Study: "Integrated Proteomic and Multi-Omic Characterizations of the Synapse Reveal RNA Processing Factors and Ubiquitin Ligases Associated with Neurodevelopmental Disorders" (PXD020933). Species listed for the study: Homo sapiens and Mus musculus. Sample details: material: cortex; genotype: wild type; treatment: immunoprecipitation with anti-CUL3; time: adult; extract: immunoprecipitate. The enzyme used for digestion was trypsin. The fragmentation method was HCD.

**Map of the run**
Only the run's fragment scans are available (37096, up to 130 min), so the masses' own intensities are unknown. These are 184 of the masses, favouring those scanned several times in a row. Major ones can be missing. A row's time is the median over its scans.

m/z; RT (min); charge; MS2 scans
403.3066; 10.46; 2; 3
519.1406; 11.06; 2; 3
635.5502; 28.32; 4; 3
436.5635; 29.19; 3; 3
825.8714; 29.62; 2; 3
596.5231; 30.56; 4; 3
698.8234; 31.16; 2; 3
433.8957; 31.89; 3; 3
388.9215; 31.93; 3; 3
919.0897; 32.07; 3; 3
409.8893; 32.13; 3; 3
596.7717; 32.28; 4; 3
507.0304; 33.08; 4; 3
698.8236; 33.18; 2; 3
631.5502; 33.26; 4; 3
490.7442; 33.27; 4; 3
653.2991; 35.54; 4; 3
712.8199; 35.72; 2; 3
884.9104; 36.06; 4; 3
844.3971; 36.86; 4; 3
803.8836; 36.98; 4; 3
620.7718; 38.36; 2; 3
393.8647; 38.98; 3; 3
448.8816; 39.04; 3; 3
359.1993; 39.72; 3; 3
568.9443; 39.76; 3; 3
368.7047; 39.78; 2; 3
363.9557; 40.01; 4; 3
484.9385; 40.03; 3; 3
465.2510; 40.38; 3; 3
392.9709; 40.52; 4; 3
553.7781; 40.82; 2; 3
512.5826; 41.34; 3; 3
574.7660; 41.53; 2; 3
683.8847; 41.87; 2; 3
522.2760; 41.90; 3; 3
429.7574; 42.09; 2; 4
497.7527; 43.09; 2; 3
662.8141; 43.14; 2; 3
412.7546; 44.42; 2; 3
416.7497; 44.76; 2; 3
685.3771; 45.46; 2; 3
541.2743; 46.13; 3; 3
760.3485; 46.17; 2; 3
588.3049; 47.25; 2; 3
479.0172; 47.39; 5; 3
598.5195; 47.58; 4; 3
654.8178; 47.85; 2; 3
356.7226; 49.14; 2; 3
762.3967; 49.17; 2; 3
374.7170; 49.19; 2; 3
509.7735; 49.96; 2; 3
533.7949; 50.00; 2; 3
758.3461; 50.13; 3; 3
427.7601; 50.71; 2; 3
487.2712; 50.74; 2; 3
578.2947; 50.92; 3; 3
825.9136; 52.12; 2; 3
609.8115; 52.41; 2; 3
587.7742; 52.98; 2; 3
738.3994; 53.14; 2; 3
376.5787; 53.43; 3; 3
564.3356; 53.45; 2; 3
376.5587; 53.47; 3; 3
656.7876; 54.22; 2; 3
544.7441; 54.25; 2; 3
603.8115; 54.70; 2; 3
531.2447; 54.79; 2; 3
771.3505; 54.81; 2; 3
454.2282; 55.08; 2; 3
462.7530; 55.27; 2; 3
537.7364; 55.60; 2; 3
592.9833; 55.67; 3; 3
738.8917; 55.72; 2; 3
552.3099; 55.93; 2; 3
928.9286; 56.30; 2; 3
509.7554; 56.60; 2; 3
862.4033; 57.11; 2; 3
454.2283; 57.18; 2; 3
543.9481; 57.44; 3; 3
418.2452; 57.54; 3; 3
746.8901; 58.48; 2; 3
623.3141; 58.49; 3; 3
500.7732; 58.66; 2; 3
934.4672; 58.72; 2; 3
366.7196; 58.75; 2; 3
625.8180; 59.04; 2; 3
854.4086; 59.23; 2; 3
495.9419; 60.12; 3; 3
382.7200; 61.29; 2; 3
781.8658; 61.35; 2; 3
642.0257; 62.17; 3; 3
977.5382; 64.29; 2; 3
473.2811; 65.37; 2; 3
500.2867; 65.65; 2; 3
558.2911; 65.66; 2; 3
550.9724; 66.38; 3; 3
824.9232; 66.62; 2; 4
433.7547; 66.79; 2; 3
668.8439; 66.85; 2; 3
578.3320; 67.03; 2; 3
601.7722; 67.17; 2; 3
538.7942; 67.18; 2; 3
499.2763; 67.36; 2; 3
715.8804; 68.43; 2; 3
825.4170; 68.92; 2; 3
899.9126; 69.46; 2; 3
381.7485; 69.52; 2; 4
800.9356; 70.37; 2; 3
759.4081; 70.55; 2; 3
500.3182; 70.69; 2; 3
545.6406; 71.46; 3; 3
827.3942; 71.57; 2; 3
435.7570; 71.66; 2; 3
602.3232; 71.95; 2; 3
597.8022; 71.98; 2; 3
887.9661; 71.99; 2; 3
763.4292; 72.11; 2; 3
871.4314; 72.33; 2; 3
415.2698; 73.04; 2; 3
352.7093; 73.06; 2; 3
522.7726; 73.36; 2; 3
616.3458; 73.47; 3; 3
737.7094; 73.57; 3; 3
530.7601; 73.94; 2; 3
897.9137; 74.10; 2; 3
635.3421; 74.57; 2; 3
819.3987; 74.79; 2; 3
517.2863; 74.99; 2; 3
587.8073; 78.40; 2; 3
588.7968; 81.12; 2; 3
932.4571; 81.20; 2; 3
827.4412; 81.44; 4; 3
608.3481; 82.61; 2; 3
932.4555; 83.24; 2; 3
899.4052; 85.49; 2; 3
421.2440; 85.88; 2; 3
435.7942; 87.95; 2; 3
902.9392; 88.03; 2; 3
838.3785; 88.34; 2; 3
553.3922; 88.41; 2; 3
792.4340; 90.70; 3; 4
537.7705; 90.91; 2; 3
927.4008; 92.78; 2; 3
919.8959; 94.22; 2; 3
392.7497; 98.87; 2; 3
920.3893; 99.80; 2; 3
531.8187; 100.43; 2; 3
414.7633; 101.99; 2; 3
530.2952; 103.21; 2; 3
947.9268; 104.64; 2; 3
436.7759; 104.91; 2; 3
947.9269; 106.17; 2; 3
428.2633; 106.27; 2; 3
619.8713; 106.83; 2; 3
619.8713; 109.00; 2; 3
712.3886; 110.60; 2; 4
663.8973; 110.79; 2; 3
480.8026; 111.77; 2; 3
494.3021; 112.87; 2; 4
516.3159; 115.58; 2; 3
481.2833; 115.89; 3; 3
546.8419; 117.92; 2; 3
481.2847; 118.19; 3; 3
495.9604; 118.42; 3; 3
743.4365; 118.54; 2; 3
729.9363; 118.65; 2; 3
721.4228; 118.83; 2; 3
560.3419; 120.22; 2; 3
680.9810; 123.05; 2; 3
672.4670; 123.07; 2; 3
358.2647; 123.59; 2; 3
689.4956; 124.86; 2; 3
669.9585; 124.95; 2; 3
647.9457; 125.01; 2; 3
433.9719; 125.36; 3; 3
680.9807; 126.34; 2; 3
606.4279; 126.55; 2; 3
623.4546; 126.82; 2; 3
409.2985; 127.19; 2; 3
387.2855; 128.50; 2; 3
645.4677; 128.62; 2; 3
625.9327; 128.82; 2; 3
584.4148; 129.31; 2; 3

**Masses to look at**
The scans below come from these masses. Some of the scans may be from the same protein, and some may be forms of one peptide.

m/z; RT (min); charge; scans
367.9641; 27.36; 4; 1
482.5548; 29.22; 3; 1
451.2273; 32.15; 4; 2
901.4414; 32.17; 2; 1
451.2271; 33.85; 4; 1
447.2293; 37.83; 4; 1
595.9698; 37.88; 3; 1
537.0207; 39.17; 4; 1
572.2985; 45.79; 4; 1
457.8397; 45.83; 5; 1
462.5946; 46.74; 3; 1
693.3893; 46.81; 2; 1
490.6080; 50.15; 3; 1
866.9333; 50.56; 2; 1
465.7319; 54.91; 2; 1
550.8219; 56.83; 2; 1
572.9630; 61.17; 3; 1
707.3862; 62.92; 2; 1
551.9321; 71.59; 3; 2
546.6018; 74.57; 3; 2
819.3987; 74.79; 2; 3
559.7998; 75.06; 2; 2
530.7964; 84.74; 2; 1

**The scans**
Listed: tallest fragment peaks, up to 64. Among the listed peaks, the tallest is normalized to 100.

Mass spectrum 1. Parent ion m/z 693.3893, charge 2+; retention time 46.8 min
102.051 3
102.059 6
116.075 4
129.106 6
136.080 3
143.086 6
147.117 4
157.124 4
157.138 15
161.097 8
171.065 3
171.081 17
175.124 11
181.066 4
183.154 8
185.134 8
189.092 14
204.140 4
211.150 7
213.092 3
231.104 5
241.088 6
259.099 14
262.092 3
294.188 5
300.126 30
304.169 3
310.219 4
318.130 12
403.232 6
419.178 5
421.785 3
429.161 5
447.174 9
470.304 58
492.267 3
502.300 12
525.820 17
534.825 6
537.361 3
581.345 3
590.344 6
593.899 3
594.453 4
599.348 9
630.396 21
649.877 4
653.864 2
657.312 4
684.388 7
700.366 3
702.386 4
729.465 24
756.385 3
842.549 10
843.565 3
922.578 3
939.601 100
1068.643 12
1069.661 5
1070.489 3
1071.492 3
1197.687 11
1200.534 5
Candidates, best first: {"STEEPIVKVVER": 0.99}
Identified fragments: 939.60 [y8] | 470.30 [y8^2] | 729.47 [y6] | 630.40 [y5] | 525.82 [y9-H2O^2] | 1068.64 [y9] | 502.30 [y4] | 318.13 [b3] | 1197.69 [y10] | 842.55 [y7] | 447.17 [b4] | 599.35 [y10^2] | 684.39 [parent-H2O^2] | 403.23 [y3] | 534.83 [y9^2] | 590.34 [y10-H2O^2] | 429.16 [b4-H2O] | 419.18 [a4] | 649.88 [y11^2] | 657.31 [b6] | 922.58 [y8-NH3] | 756.39 [b7]

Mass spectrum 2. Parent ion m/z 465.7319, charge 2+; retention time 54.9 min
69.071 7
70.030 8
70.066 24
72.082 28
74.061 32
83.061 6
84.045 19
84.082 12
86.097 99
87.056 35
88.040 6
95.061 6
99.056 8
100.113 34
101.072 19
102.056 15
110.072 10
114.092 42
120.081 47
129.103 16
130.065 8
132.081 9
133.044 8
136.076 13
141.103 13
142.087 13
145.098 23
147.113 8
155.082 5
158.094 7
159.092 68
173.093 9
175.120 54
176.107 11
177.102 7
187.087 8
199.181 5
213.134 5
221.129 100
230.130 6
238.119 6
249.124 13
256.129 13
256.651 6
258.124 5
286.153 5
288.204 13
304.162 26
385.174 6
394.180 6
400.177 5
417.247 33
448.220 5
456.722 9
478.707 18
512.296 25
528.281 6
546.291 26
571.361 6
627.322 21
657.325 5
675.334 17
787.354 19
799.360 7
Candidates, best first: {"(+27.99)-INEEIER": 0.90}
Identified fragments: 86.10 [L/I immonium] | 175.12 [y1] | 114.09 [a1] | 87.06 [N immonium] | 417.25 [y3] | 304.16 [y2] | 546.29 [y4] | 84.05 [E-H2O immonium] | 675.33 [y5] | 102.06 [E immonium] | 142.09 [b1] | 256.13 [b2] | 456.72 [parent-H2O^2] | 158.09 [y1-NH3] | 238.12 [b2-H2O] | 528.28 [y4-H2O] | 385.17 [b3] | 657.33 [y5-H2O] | 286.15 [y2-H2O]

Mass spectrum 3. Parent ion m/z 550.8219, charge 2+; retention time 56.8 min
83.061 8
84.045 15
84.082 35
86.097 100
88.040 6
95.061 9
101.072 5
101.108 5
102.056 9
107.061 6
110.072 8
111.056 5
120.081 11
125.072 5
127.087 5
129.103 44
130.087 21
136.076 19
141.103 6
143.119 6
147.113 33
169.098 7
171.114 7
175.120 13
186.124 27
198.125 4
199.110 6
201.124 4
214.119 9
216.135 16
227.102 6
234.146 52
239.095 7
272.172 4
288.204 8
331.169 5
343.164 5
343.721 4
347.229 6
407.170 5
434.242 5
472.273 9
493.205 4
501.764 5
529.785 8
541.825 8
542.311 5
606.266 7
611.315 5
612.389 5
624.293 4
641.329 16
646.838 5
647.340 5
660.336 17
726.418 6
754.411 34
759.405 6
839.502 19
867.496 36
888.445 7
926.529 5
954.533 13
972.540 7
Candidates, best first: {"(+27.99)-VVERELISK": 0.85}
Identified fragments: 86.10 [L/I immonium] | 234.15 [y2] | 129.10 [y1-H2O] | 867.50 [b7] | 84.08 [K-NH3 immonium] | 754.41 [b6] | 147.11 [y1] | 130.09 [y1-NH3] | 839.50 [a7] | 641.33 [b5] | 216.14 [y2-H2O] | 84.05 [E-H2O immonium] | 954.53 [b8] | 102.06 [E immonium] | 347.23 [y3] | 726.42 [a6] | 101.11 [K immonium] | 542.31 [parent-NH3^2] | 926.53 [a8] | 201.12 [int(IS)] | 624.29 [b5-NH3]

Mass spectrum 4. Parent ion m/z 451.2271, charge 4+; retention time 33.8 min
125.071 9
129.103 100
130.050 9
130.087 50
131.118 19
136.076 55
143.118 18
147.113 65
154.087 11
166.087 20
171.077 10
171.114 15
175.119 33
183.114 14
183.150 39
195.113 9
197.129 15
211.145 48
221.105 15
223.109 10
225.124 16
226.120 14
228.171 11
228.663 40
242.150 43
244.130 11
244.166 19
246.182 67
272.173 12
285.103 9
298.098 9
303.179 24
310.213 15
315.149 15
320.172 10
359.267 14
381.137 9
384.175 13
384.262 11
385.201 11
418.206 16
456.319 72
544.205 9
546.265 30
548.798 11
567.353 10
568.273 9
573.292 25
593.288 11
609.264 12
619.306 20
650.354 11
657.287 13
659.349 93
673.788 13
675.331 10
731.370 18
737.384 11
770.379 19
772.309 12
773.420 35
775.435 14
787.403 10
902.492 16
Candidates, best first: {"VM(+15.99)HC(+57.02)LDKSTEEPIVK": 0.99}
Identified fragments: 129.10 [y1-H2O] | 456.32 [y4] | 246.18 [y2] | 147.11 [y1] | 130.09 [y1-NH3] | 228.66 [y4^2] | 902.49 [y8] | 310.21 [int(PIV)] | 359.27 [y3] | 183.11 [b2-CH4SO] | 673.79 [b11^2] | 384.18 [b3] | 657.29 [b5] | 609.26 [b10^2] | 772.31 [b6] | 228.17 [y2-H2O] | 593.29 [b5-CH4SO] | 567.35 [y5-H2O] | 320.17 [b3-CH4SO] | 568.27 [y14^3] | 544.21 [b4]
Further peaks fit a co-eluting peptide: IQLQDAGR (2+, m/z 450.75): 175.12 [y1] | 242.15 [b2] | 303.18 [y3] | 418.21 [y4] | 546.27 [y5] | 659.35 [y6] | 787.40 [y7]

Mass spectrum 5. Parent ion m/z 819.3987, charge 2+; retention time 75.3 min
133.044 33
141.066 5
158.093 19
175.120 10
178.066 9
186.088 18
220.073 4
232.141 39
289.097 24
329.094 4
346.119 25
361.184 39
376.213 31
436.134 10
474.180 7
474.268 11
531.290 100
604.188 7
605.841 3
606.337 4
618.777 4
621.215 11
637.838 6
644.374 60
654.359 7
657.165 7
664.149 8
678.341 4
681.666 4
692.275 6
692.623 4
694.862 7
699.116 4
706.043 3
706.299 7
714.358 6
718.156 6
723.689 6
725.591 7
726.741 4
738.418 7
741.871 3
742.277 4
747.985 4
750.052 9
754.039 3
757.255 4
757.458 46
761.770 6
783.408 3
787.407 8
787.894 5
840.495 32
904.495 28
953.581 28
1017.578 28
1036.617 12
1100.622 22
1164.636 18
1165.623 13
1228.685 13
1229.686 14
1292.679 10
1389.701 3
Candidates, best first: {"NAC(+57.02)QM(+15.99)LM(+15.99)ILGLEGR": 0.99}
Identified fragments: 531.29 [y5] | 644.37 [y6] | 757.46 [y7] | 232.14 [y2] | 361.18 [y3] | 133.04 [C(cam) immonium] | 840.50 [y8-CH4SO] | 953.58 [y9-CH4SO] | 904.50 [y8] | 1017.58 [y9] | 346.12 [b3] | 289.10 [int(C(+57.02)Q)] | 1100.62 [y10-CH4SO] | 158.09 [a2] | 186.09 [b2] | 474.27 [y4] | 621.22 [b5] | 436.13 [int(C(+57.02)QM(+15.99))] | 175.12 [y1] | 1292.68 [y11] | 604.19 [b5-NH3] | 474.18 [b4] | 637.84 [y11-H2O^2] | 329.09 [b3-NH3]

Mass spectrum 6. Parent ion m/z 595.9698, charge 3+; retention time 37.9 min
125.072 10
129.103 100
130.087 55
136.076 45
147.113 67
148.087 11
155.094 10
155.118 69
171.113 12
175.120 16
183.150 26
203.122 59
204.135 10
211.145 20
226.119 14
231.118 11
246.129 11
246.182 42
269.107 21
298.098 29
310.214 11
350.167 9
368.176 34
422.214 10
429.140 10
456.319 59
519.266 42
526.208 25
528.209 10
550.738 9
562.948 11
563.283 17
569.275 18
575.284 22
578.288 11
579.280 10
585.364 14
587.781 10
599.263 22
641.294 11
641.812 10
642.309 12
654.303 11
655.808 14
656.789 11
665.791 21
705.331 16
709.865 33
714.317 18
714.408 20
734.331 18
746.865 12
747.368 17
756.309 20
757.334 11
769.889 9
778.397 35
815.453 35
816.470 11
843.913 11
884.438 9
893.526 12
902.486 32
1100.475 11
Against scan 4, the neutral mass is about 15.99 Da lighter. Recurring here: that scan's y1, y2, y4 and y8. Shifted by that mass, divided by the ion's charge: that scan's b3 to 368.18, b4 to 528.21, b5 to 641.29, b6 to 756.31, b11^2 to 665.79.
Candidates, best first: {"VMHC(+57.02)LDKSTEEPIVK": 0.99}
Identified fragments: 129.10 [y1-H2O] | 147.11 [y1] | 456.32 [y4] | 203.12 [a2] | 130.09 [y1-NH3] | 246.18 [y2] | 519.27 [y13^3] | 778.40 [y13^2] | 815.45 [y7] | 368.18 [b3] | 709.87 [y12^2] | 902.49 [y8] | 298.10 [int(HC(+57.02))] | 183.15 [int(PI-CO)] | 526.21 [int(HC(+57.02)LD)] | 269.11 [int(MH)] | 665.79 [b11^2] | 714.41 [y6] | 756.31 [b6] | 211.15 [int(PI)] | 714.32 [b12^2] | 563.28 [y14^3 iso1] | 585.36 [y5] | 562.95 [y14^3] | 231.12 [b2] | 656.79 [b11-H2O^2] | 843.91 [y14^2] | 310.21 [int(PIV)] | 641.29 [b5] | 429.14 [int(MHC(+57.02))] | 528.21 [b4] | 769.89 [y13-NH3^2] | 350.17 [b3-H2O]

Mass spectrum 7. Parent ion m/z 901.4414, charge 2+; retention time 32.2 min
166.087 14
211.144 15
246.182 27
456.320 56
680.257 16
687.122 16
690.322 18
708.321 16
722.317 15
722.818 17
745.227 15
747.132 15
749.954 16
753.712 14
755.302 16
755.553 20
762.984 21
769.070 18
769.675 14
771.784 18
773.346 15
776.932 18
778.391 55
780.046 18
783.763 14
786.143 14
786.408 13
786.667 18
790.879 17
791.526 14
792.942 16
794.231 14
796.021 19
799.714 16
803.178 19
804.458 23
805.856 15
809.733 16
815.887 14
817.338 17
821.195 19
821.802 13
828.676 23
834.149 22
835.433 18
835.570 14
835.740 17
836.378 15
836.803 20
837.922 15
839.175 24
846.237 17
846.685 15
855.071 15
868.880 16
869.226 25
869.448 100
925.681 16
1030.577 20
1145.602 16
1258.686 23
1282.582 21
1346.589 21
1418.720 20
Compared with scan 6, this peptide measures about 15.98 Da heavier. Shared peaks include that scan's y2, y4 and y13^2. Moved by the same mass, divided by the ion's charge: that scan's b12^2 to 722.32.
Candidates, best first: {"VM(+15.99)HC(+57.02)LDKSTEEPIVK": 0.90}
Identified fragments: 869.45 [parent-CH4SO^2] | 456.32 [y4] | 778.39 [y13^2] | 246.18 [y2] | 1258.69 [y11] | 1282.58 [b11-CH4SO] | 1346.59 [b11] | 1030.58 [y9] | 1418.72 [y12] | 722.82 [b12^2 iso1] | 1145.60 [y10] | 722.32 [b12^2]

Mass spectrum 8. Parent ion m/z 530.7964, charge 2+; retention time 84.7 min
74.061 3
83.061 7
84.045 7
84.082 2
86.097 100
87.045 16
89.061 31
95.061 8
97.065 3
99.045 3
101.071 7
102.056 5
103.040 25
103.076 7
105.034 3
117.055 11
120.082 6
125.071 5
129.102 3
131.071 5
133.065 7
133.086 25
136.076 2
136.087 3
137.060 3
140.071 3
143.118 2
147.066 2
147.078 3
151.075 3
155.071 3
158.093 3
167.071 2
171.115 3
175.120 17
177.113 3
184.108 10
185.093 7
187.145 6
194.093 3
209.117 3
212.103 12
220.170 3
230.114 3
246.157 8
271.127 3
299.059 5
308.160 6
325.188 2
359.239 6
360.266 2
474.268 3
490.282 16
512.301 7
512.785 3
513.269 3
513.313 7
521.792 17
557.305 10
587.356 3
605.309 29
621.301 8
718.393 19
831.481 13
Candidates, best first: {"QTLLDMIAR": 0.99}
Identified fragments: 86.10 [L/I immonium] | 605.31 [y5] | 718.39 [y6] | 175.12 [y1] | 521.79 [parent-H2O^2] | 490.28 [y4] | 831.48 [y7] | 212.10 [b2-H2O] | 246.16 [y2] | 101.07 [a1] | 84.05 [Q-NH3 immonium] | 359.24 [y3] | 230.11 [b2] | 74.06 [T immonium] | 158.09 [y1-NH3] | 325.19 [b3-H2O]

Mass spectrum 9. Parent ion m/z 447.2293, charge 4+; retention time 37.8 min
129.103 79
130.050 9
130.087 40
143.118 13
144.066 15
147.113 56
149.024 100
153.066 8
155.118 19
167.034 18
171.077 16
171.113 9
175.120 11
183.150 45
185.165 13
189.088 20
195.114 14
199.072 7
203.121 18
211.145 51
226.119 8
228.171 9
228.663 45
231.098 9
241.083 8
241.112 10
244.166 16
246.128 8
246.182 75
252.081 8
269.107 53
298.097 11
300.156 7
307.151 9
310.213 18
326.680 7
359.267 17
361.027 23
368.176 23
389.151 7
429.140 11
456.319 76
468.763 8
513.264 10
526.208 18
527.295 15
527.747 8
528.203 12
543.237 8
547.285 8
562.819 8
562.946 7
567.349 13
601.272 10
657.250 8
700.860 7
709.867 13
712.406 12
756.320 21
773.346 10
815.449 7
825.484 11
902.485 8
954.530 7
Same neutral mass as scan 6, in a different charge state and at about the same time. Shared peaks include that scan's b6, y1, y2, y4, y7, y8, y12^2 and y14^3.
Candidates, best first: {"VMHC(+57.02)LDKSTEEPIVK": 0.99}
Identified fragments: 129.10 [y1-H2O] | 456.32 [y4] | 246.18 [y2] | 147.11 [y1] | 228.66 [y4^2] | 130.09 [y1-NH3] | 368.18 [b3] | 756.32 [b6] | 203.12 [a2] | 310.21 [int(PIV)] | 526.21 [int(HC(+57.02)LD)] | 359.27 [y3] | 709.87 [y12^2] | 567.35 [y5-H2O] | 528.20 [b4] | 429.14 [int(MHC(+57.02))] | 601.27 [b10^2] | 228.17 [y2-H2O] | 902.49 [y8] | 527.75 [b9-H2O^2] | 700.86 [y12-H2O^2] | 562.95 [y14^3] | 815.45 [y7] | 389.15 [int(C(+57.02)LD)]

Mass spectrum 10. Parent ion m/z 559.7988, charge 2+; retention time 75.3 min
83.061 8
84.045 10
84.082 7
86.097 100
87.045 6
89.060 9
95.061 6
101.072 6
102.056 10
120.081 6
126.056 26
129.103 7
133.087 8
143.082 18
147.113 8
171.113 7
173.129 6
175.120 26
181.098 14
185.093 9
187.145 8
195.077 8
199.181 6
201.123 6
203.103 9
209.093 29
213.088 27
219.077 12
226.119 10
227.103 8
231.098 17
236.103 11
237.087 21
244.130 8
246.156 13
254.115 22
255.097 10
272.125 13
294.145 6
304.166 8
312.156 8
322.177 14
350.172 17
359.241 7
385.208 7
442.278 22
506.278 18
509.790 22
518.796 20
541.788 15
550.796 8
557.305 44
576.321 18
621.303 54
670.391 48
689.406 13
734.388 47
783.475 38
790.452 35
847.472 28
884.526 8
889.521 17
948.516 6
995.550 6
Compared with scan 8, the neutral mass is about 58.00 Da heavier. Shared peaks include that scan's y1, y2 and y3.
Candidates, best first: {"(+42.01)-QTLLDM(+15.99)IAR": 0.90}
Identified fragments: 86.10 [L/I immonium] | 621.30 [y5] | 670.39 [y6-CH4SO] | 734.39 [y6] | 557.31 [y5-CH4SO] | 783.48 [y7-CH4SO] | 847.47 [y7] | 175.12 [y1] | 442.28 [y4-CH4SO] | 254.12 [b2-H2O] | 143.08 [a1] | 506.28 [y4] | 246.16 [y2] | 272.13 [b2] | 84.05 [Q-NH3 immonium] | 255.10 [b2-NH3] | 550.80 [parent-H2O^2] | 884.53 [y8-CH4SO] | 244.13 [a2] | 385.21 [b3] | 359.24 [y3] | 101.07 [Q immonium] | 948.52 [y8]

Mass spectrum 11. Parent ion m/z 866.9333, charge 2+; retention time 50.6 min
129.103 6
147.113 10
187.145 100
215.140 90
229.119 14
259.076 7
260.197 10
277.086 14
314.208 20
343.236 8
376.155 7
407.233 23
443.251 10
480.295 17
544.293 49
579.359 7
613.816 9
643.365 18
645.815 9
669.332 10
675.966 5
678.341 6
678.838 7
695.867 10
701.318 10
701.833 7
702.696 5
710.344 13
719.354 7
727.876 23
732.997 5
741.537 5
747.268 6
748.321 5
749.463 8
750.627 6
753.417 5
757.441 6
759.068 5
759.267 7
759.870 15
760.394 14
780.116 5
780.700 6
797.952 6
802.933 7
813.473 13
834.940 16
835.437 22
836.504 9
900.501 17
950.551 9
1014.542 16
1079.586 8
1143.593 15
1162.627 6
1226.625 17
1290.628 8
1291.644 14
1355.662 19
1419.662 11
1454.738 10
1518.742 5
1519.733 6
Candidates, best first: {"TIVEM(+15.99)ENSGLVHM(+15.99)LK": 0.99}
Identified fragments: 187.15 [a2] | 215.14 [b2] | 544.29 [y4] | 407.23 [y3] | 727.88 [y13-CH4SO^2] | 835.44 [parent-CH4SO^2 iso1] | 314.21 [b3] | 1355.66 [y12-CH4SO] | 643.37 [y5] | 1226.63 [y11-CH4SO] | 480.30 [y4-CH4SO] | 900.50 [y8] | 1014.54 [y9] | 834.94 [parent-CH4SO^2] | 1143.59 [y10] | 759.87 [y13^2] | 277.09 [int(EM(+15.99))] | 229.12 [int(VE)] | 813.47 [y7] | 1419.66 [y12] | 1454.74 [y13-CH4SO] | 443.25 [b4] | 701.32 [b6-H2O] | 260.20 [y2] | 147.11 [y1] | 613.82 [y11-CH4SO^2] | 836.50 [y8-CH4SO] | 950.55 [y9-CH4SO] | 645.82 [y11^2] | 1290.63 [y11] | 1079.59 [y10-CH4SO] | 343.24 [y3-CH4SO] | 259.08 [int(EM(+15.99)-H2O)] | 579.36 [y5-CH4SO] | 376.16 [int(VEM(+15.99))] | 129.10 [y1-H2O] | 1519.73 [y13 iso1] | 1518.74 [y13]

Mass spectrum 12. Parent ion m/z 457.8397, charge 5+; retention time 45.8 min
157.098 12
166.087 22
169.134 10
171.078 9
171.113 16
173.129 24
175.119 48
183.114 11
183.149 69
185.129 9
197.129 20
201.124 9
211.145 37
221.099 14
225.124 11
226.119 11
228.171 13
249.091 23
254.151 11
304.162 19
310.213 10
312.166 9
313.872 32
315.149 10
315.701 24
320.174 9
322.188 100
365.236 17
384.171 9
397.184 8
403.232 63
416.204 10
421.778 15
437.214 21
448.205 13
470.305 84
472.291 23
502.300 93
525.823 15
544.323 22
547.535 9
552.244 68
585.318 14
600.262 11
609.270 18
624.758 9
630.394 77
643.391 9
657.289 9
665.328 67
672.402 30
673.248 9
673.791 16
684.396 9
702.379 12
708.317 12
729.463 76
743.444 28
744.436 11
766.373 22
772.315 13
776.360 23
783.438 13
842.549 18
Compared with scan 4, this peptide measures about 483.28 Da heavier. Shared peaks include that scan's b3, b5, b6, b10^2 and b11^2. Shifted by that mass, divided by the ion's charge: scan 4's y1 to 630.39 (y5 here), y2 to 729.46 (y6 here), y3 to 842.55 (y7 here), y4^2 to 470.31 (y8^2 here).
Candidates, best first: {"VM(+15.99)HC(+57.02)LDKSTEEPIVKVVER": 0.99}
Identified fragments: 502.30 [y4] | 470.31 [y8^2] | 630.39 [y5] | 729.46 [y6] | 183.15 [int(PI-CO)] | 403.23 [y3] | 175.12 [y1] | 211.15 [int(PI)] | 313.87 [y8^3] | 315.70 [y5^2] | 304.16 [y2] | 842.55 [y7] | 609.27 [b10^2] | 365.24 [y6^2] | 673.79 [b11^2] | 525.82 [y9-H2O^2] | 421.78 [y7^2] | 772.32 [b6] | 228.17 [int(VK)] | 708.32 [b6-CH4SO] | 183.11 [b2-CH4SO] | 600.26 [b10-H2O^2] | 310.21 [int(PIV)] | 657.29 [b5] | 384.17 [b3] | 320.17 [b3-CH4SO]

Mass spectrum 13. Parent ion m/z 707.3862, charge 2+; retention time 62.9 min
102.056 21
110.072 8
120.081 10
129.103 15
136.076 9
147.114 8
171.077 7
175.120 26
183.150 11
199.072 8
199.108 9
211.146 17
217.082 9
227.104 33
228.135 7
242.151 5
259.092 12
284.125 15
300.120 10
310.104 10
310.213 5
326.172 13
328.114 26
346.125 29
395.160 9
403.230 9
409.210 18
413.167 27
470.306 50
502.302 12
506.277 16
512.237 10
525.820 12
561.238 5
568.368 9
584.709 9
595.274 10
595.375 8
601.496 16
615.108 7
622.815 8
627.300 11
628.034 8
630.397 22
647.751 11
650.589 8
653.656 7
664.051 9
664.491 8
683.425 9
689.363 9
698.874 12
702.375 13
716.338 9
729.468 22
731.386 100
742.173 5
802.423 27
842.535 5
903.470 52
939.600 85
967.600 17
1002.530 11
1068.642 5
Against scan 1, the neutral mass is about 27.99 Da heavier. Recurring here: that scan's y3, y4, y5, y6, y7, y8, y8^2 and y9. Shifted by that mass: that scan's b3 to 346.13.
Candidates, best first: {"(+27.99)-STEEPIVKVVER": 0.70, "S(+27.99)TEEPIVKVVER": 0.15, "ST(+27.99)EEPIVKVVER": 0.05}
The peaks do not settle the modification site.
Identified fragments for the leading candidate: 939.60 [y8] | 470.31 [y8^2] | 346.13 [b3] | 175.12 [y1] | 328.11 [b3-H2O] | 630.40 [y5] | 729.47 [y6] | 102.06 [E immonium] | 506.28 [b9^2] | 698.87 [parent-NH3^2] | 525.82 [y9-H2O^2] | 502.30 [y4] | 217.08 [b2] | 403.23 [y3] | 199.07 [b2-H2O] | 310.21 [int(PIV)] | 842.54 [y7] | 1068.64 [y9]

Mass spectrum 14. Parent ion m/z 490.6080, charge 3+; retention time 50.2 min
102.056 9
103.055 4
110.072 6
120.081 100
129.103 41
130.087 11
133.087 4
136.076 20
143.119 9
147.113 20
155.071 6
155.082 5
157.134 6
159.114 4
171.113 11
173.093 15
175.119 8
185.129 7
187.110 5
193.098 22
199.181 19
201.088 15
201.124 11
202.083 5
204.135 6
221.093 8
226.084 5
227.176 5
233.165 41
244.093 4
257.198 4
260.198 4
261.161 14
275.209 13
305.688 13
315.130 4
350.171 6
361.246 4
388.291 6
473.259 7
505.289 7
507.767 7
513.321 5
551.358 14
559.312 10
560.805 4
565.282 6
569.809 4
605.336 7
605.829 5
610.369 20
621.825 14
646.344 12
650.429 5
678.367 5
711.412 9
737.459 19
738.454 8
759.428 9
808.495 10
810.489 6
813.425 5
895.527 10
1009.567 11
Candidates, best first: {"FLAENSASVYIKK": 0.99}
Identified fragments: 120.08 [F immonium] | 129.10 [y1-H2O] | 233.17 [a2] | 136.08 [Y immonium] | 147.11 [y1] | 737.46 [y6] | 201.09 [int(AE)] | 173.09 [int(AE-CO)] | 551.36 [y4] | 261.16 [b2] | 275.21 [y2] | 130.09 [y1-NH3] | 1009.57 [y9] | 895.53 [y8] | 808.50 [y7] | 102.06 [E immonium] | 605.34 [y11^2] | 505.29 [y9^2] | 185.13 [int(LA)] | 350.17 [int(SVY)] | 157.13 [int(LA-CO)] | 388.29 [y3] | 226.08 [int(EN-H2O)] | 187.11 [int(SV)] | 650.43 [y5] | 202.08 [int(NS)] | 257.20 [y2-H2O] | 569.81 [y10^2] | 244.09 [int(EN)] | 159.11 [int(SV-CO)] | 315.13 [int(AEN)] | 560.81 [y10-H2O^2]

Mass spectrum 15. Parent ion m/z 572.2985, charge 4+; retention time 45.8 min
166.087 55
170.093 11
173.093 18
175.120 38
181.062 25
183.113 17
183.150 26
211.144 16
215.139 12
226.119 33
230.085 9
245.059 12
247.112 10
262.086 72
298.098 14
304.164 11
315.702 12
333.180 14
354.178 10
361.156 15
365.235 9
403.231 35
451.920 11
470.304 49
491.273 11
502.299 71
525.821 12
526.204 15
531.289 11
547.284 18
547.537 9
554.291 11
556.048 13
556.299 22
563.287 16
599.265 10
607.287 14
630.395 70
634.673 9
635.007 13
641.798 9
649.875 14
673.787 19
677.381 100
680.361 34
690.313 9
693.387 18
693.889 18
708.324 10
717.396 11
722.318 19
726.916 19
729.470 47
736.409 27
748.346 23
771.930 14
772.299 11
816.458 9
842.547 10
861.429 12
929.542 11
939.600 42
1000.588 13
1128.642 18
Candidates, best first: {"VM(+15.99)HC(+57.02)LDKSTEEPIVKVVER via the M+1 peak": 0.98}
Identified fragments: 502.30 [y4] | 630.40 [y5] | 470.30 [y8^2] | 729.47 [y6] | 939.60 [y8] | 175.12 [y1] | 403.23 [y3] | 680.36 [y17^3] | 556.30 [parent-CH4SO^4 iso1] | 722.32 [b12^2] | 673.79 [b11^2] | 693.89 [y12^2 iso1] | 693.39 [y12^2] | 547.28 [y18^4] | 183.11 [b2-CH4SO] | 649.88 [y11^2] | 635.01 [y16^3 iso1] | 556.05 [parent-CH4SO^4] | 525.82 [y9-H2O^2] | 315.70 [y5^2] | 304.16 [y2] | 247.11 [b2] | 842.55 [y7] | 634.67 [y16^3] | 547.54 [y18^4 iso1] | 365.24 [y6^2]

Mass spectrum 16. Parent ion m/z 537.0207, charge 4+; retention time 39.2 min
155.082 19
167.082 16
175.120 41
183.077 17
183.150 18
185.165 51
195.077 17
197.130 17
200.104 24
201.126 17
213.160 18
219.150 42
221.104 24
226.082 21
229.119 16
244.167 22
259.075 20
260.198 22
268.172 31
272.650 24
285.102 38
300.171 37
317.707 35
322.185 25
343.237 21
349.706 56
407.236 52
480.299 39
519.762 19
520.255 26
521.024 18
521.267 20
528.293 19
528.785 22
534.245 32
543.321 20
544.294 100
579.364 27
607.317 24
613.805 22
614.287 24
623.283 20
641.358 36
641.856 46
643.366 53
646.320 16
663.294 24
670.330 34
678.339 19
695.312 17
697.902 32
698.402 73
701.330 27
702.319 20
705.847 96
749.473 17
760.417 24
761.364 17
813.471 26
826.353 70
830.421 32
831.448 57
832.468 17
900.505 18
Candidates, best first: {"HMKTIVEM(+31.99)ENSGLVHM(+15.99)LK": 0.25, "HM(+31.99)KTIVEMENSGLVHM(+15.99)LK": 0.10}
The peaks do not settle the modification site.
Identified fragments for the leading candidate: 544.29 [y4] | 643.37 [y5] | 407.24 [y3] | 579.36 [y5-CH4SO] | 813.47 [y7] | 322.19 [y5^2] | 272.65 [y4^2] | 614.29 [b10-H2O^2] | 260.20 [y2] | 343.24 [y3-CH4SO] | 623.28 [b10^2] | 900.51 [y8] | 521.02 [parent-CH4SO^4] | 695.31 [b12^2] | 749.47 [y7-CH4SO]

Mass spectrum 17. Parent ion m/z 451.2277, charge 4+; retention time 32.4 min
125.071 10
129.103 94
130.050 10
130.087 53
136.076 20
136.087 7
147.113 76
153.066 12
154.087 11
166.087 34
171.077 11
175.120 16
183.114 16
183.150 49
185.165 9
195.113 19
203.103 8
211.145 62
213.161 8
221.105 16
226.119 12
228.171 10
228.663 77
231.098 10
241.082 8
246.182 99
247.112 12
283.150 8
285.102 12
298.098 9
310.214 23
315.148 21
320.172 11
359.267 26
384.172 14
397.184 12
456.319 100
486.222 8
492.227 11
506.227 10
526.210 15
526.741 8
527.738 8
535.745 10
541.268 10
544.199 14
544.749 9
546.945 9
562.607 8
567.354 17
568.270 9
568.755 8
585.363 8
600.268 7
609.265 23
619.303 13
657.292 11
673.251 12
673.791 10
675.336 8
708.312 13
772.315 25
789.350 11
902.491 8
The same precursor as scan 4. Recurring here: scan 4's b10^2, b11^2, y1, y2, y3, y4, y4^2 and y8.
Candidates, best first: {"VM(+15.99)HC(+57.02)LDKSTEEPIVK": 0.99}
Identified fragments: 456.32 [y4] | 246.18 [y2] | 129.10 [y1-H2O] | 228.66 [y4^2] | 147.11 [y1] | 211.15 [int(PI)] | 130.09 [y1-NH3] | 183.15 [int(PI-CO)] | 359.27 [y3] | 772.32 [b6] | 310.21 [int(PIV)] | 609.27 [b10^2] | 567.35 [y5-H2O] | 183.11 [b2-CH4SO] | 526.21 [int(HC(+57.02)LD)] | 384.17 [b3] | 544.20 [b4] | 708.31 [b6-CH4SO] | 285.10 [int(M(+15.99)H)] | 247.11 [b2] | 657.29 [b5] | 320.17 [b3-CH4SO] | 673.79 [b11^2] | 231.10 [int(TE)] | 228.17 [y2-H2O] | 535.75 [b9-H2O^2] | 298.10 [int(HC(+57.02))] | 544.75 [b9^2] | 185.17 [int(IV-CO)] | 585.36 [y5] | 902.49 [y8] | 203.10 [int(TE-CO)] | 213.16 [int(IV)] | 600.27 [b10-H2O^2]

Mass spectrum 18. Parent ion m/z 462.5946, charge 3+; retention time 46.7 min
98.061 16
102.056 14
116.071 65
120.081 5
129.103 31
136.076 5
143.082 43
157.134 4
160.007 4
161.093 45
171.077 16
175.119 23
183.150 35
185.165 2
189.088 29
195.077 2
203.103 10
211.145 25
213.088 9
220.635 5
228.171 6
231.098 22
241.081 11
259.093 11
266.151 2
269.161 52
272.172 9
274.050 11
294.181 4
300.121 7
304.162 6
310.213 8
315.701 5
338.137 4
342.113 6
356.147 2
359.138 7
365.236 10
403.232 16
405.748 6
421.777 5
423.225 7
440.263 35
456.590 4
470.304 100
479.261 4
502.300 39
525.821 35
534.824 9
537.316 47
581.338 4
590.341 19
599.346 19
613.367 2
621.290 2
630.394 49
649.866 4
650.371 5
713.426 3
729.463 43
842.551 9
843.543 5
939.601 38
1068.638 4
Same neutral mass as scan 1, in a different charge state and at about the same time. Shared peaks include that scan's y6, y7, y8, y8^2, y9, y9^2, y10^2 and y11^2.
Candidates, best first: {"STEEPIVKVVER": 0.99}
Identified fragments: 470.30 [y8^2] | 630.39 [y5] | 161.09 [a2] | 729.46 [y6] | 502.30 [y4] | 939.60 [y8] | 183.15 [int(PI-CO)] | 525.82 [y9-H2O^2] | 189.09 [b2] | 211.15 [int(PI)] | 175.12 [y1] | 231.10 [int(TE)] | 599.35 [y10^2] | 590.34 [y10-H2O^2] | 171.08 [b2-H2O] | 403.23 [y3] | 102.06 [E immonium] | 259.09 [int(EE)] | 241.08 [int(EE-H2O)] | 365.24 [y6^2] | 203.10 [int(TE-CO)] | 842.55 [y7] | 213.09 [int(TE-H2O)] | 534.82 [y9^2] | 310.21 [int(PIV)] | 300.12 [b3-H2O] | 304.16 [y2] | 228.17 [int(VK)] | 421.78 [y7^2] | 315.70 [y5^2] | 650.37 [y11^2 iso1] | 456.59 [parent-H2O^3] | 1068.64 [y9] | 649.87 [y11^2] | 338.14 [int(EEP-H2O)] | 613.37 [y5-NH3] | 356.15 [int(EEP)]

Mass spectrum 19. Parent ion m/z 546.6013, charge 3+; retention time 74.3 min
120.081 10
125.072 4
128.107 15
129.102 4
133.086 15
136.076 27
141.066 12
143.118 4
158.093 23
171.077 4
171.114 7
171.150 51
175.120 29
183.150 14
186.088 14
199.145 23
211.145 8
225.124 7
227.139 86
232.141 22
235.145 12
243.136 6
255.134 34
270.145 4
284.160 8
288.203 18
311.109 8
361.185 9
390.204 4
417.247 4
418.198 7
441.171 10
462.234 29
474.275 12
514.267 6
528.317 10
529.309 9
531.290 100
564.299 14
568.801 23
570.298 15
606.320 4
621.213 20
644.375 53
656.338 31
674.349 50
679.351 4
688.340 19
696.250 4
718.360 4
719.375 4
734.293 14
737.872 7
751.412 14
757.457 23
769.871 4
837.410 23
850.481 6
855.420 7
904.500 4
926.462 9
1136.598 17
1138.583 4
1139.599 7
The same neutral mass as scan 5, in a different charge state. The peaks in common include scan 5's y1, y2, y3, y4, y5, y6, y7 and y8.
Candidates, best first: {"NAC(+57.02)QM(+15.99)LM(+15.99)ILGLEGR": 0.99}
Identified fragments: 531.29 [y5] | 644.38 [y6] | 175.12 [y1] | 757.46 [y7] | 158.09 [a2] | 232.14 [y2] | 621.21 [b5] | 186.09 [b2] | 734.29 [b6] | 474.28 [y4] | 361.19 [y3] | 514.27 [y5-NH3] | 904.50 [y8]

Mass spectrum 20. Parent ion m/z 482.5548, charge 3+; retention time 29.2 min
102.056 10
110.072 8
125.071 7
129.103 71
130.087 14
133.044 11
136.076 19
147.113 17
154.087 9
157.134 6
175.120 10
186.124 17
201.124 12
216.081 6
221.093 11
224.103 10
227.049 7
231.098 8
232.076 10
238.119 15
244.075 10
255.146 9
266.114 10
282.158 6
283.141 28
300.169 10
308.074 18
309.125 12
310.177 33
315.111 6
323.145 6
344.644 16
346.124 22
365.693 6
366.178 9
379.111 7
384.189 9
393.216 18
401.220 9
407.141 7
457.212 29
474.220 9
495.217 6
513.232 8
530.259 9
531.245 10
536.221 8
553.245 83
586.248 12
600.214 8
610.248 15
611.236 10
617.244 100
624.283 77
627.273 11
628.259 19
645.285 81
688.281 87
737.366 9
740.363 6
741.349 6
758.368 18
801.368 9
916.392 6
Candidates, best first: {"NGKTEDLAC(+57.02)M(+15.99)YK": 0.99}
Identified fragments: 617.24 [y4] | 688.28 [y5] | 553.25 [y4-CH4SO] | 645.29 [b6] | 624.28 [y5-CH4SO] | 129.10 [y1-H2O] | 310.18 [y2] | 457.21 [y3] | 283.14 [b3-NH3] | 346.12 [int(TED)] | 628.26 [b6-NH3] | 136.08 [Y immonium] | 758.37 [b7] | 308.07 [int(C(+57.02)M(+15.99))] | 393.22 [y3-CH4SO] | 186.12 [int(GK)] | 147.11 [y1] | 344.64 [y5^2] | 130.09 [y1-NH3] | 309.13 [y4^2] | 133.04 [C(cam) immonium] | 627.27 [b6-H2O] | 232.08 [int(AC(+57.02))] | 102.06 [E immonium] | 300.17 [b3] | 530.26 [b5] | 384.19 [b4-NH3] | 474.22 [int(KTED)] | 737.37 [y6-CH4SO] | 401.22 [b4] | 801.37 [y6] | 513.23 [b5-NH3] | 600.21 [y4-NH3] | 231.10 [int(TE)] | 379.11 [int(AC(+57.02)M(+15.99))] | 282.16 [b3-H2O] | 916.39 [y7] | 495.22 [b9^2] | 323.15 [b6^2] | 741.35 [b7-NH3] | 740.36 [b7-H2O]

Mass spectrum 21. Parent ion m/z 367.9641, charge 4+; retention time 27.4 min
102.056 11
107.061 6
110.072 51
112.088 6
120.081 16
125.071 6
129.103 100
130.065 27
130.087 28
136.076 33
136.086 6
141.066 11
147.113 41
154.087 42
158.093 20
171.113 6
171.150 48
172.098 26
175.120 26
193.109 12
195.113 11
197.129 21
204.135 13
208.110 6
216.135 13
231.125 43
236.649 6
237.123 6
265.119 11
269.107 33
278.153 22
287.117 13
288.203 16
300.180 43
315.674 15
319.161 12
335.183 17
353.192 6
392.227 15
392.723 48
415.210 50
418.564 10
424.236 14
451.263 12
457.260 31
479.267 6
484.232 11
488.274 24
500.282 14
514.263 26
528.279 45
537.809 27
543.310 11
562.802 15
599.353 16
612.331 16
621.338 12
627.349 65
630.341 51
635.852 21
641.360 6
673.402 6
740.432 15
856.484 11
Candidates, best first: {"VVERELISKHMK": 0.99}
Identified fragments: 129.10 [y1-H2O] | 110.07 [H immonium] | 630.34 [y5] | 415.21 [y3] | 171.15 [a2] | 528.28 [int(EREL)] | 147.11 [y1] | 457.26 [y11^3] | 130.09 [y1-NH3] | 514.26 [int(VERE)] | 278.15 [y2] | 635.85 [y10^2] | 335.18 [int(SKH-H2O)] | 612.33 [y5-H2O] | 315.67 [y5^2] | 424.24 [y10^3] | 484.23 [int(SKHM)] | 102.06 [E immonium] | 543.31 [y4] | 112.09 [R-NH3 immonium] | 353.19 [int(SKH)] | 208.11 [y3^2]

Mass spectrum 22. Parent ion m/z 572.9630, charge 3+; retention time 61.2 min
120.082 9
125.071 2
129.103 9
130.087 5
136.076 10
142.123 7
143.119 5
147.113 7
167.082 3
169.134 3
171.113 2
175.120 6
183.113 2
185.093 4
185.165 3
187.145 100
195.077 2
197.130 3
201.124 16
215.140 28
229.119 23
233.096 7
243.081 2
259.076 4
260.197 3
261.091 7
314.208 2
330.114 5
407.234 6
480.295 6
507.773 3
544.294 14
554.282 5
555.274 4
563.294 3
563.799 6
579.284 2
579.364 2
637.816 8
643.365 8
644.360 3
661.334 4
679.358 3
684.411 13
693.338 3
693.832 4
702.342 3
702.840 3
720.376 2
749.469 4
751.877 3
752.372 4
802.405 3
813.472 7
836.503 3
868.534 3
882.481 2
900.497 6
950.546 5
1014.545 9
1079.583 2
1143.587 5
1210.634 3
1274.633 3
Against scan 11, the neutral mass is about 15.98 Da lighter. The peaks in common include that scan's y2, y3, y4, y5, y7, y8, y9 and y10. Shifted by that mass, divided by the ion's charge: scan 11's y11 to 1274.63, y11^2 to 637.82, y13^2 to 751.88.
Candidates, best first: {"TIVEMENSGLVHM(+15.99)LK": 0.99}
Identified fragments: 187.15 [a2] | 215.14 [b2] | 229.12 [int(VE)] | 201.12 [int(VE-CO)] | 544.29 [y4] | 129.10 [y1-H2O] | 1014.55 [y9] | 643.37 [y5] | 637.82 [y11^2] | 813.47 [y7] | 261.09 [int(EM)] | 233.10 [int(EM-CO)] | 147.11 [y1] | 900.50 [y8] | 480.30 [y4-CH4SO] | 407.23 [y3] | 1143.59 [y10] | 950.55 [y9-CH4SO] | 130.09 [y1-NH3] | 143.12 [int(GL-CO)] | 749.47 [y7-CH4SO] | 693.83 [y12-NH3^2] | 197.13 [b2-H2O] | 836.50 [y8-CH4SO] | 693.34 [y12-H2O^2] | 1274.63 [y11] | 751.88 [y13^2] | 702.84 [y12^2 iso1] | 1210.63 [y11-CH4SO] | 563.29 [y10-H2O^2] | 702.34 [y12^2] | 260.20 [y2] | 507.77 [y9^2] | 243.08 [int(EM-H2O)] | 579.36 [y5-CH4SO] | 171.11 [int(GL)] | 1079.58 [y10-CH4SO] | 314.21 [b3] | 882.48 [y8-H2O]

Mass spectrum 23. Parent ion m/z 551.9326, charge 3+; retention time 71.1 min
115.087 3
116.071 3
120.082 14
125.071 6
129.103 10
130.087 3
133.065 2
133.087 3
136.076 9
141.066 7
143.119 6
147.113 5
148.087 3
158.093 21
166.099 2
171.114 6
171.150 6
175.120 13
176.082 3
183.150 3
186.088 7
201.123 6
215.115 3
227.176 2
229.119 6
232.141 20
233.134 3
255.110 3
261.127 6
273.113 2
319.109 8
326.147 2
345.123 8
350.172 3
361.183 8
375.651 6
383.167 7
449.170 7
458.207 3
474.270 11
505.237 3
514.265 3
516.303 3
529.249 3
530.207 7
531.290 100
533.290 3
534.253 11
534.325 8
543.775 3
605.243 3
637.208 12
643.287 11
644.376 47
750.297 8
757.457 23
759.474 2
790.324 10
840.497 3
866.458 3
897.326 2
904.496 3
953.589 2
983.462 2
Against scan 5, the neutral mass is about 15.99 Da heavier. Shared peaks include that scan's y1, y2, y3, y4, y5, y6, y7 and y8. Shifted by that mass: that scan's b5 to 637.21.
Candidates, best first: {"NAC(+57.02)QM(+31.99)LM(+15.99)ILGLEGR": 0.90}
Identified fragments: 531.29 [y5] | 644.38 [y6] | 757.46 [y7] | 158.09 [a2] | 232.14 [y2] | 175.12 [y1] | 637.21 [b5] | 474.27 [y4] | 361.18 [y3] | 750.30 [b6] | 186.09 [b2] | 143.12 [int(LG-CO)] | 171.11 [int(LG)] | 261.13 [int(LM(+15.99))] | 840.50 [y8-CH4SO] | 215.12 [y2-NH3] | 904.50 [y8] | 233.13 [int(LM(+15.99)-CO)] | 514.27 [y5-NH3] | 897.33 [b7] | 227.18 [int(IL)]

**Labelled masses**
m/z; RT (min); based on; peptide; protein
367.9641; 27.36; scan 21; VVERELISKHMK; Cul3
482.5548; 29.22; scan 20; NGKTEDLAC(+57.02)M(+15.99)YK; Cul3
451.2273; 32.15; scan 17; VM(+15.99)HC(+57.02)LDKSTEEPIVK; Cul3
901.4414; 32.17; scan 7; VM(+15.99)HC(+57.02)LDKSTEEPIVK; Cul3
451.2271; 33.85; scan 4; VM(+15.99)HC(+57.02)LDKSTEEPIVK; Cul3
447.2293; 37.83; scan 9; VMHC(+57.02)LDKSTEEPIVK; Cul3
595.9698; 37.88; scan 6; VMHC(+57.02)LDKSTEEPIVK; Cul3
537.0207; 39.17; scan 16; HMKTIVEM(+31.99)ENSGLVHM(+15.99)LK (only a guess); Cul3, if the peptide is right
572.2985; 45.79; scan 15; VM(+15.99)HC(+57.02)LDKSTEEPIVKVVER via the M+1 peak; Cul3
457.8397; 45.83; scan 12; VM(+15.99)HC(+57.02)LDKSTEEPIVKVVER; Cul3
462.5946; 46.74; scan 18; STEEPIVKVVER; Cul3
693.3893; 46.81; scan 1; STEEPIVKVVER; Cul3
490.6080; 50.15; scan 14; FLAENSASVYIKK; Cul3
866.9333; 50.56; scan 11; TIVEM(+15.99)ENSGLVHM(+15.99)LK; Cul3
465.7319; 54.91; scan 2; (+27.99)-INEEIER; Cul3 (or a close relative)
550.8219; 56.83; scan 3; (+27.99)-VVERELISK; Cul3
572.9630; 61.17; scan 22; TIVEMENSGLVHM(+15.99)LK; Cul3
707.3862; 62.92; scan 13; (+27.99)-STEEPIVKVVER (site uncertain); Cul3
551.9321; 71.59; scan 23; NAC(+57.02)QM(+31.99)LM(+15.99)ILGLEGR; Cul3
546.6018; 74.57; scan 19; NAC(+57.02)QM(+15.99)LM(+15.99)ILGLEGR; Cul3
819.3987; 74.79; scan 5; NAC(+57.02)QM(+15.99)LM(+15.99)ILGLEGR; Cul3
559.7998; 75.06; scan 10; (+42.01)-QTLLDM(+15.99)IAR; Cul3
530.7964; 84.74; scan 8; QTLLDMIAR; Cul3

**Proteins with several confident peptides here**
- Scans 1, 2, 3, 4, 5, 6, 7, 8, 9, 10, 11, 12, 13, 14, 15, 17, 18, 19, 20, 21, 22 and 23: 11 peptides of Cullin-3 (Cul3, Q9JLV5). These scans cover residues 163-171, 185-198, 224-236 and 241-301 of its 768 residues. 1 of the peptides could also come from a close relative. Scan 16 may belong here too.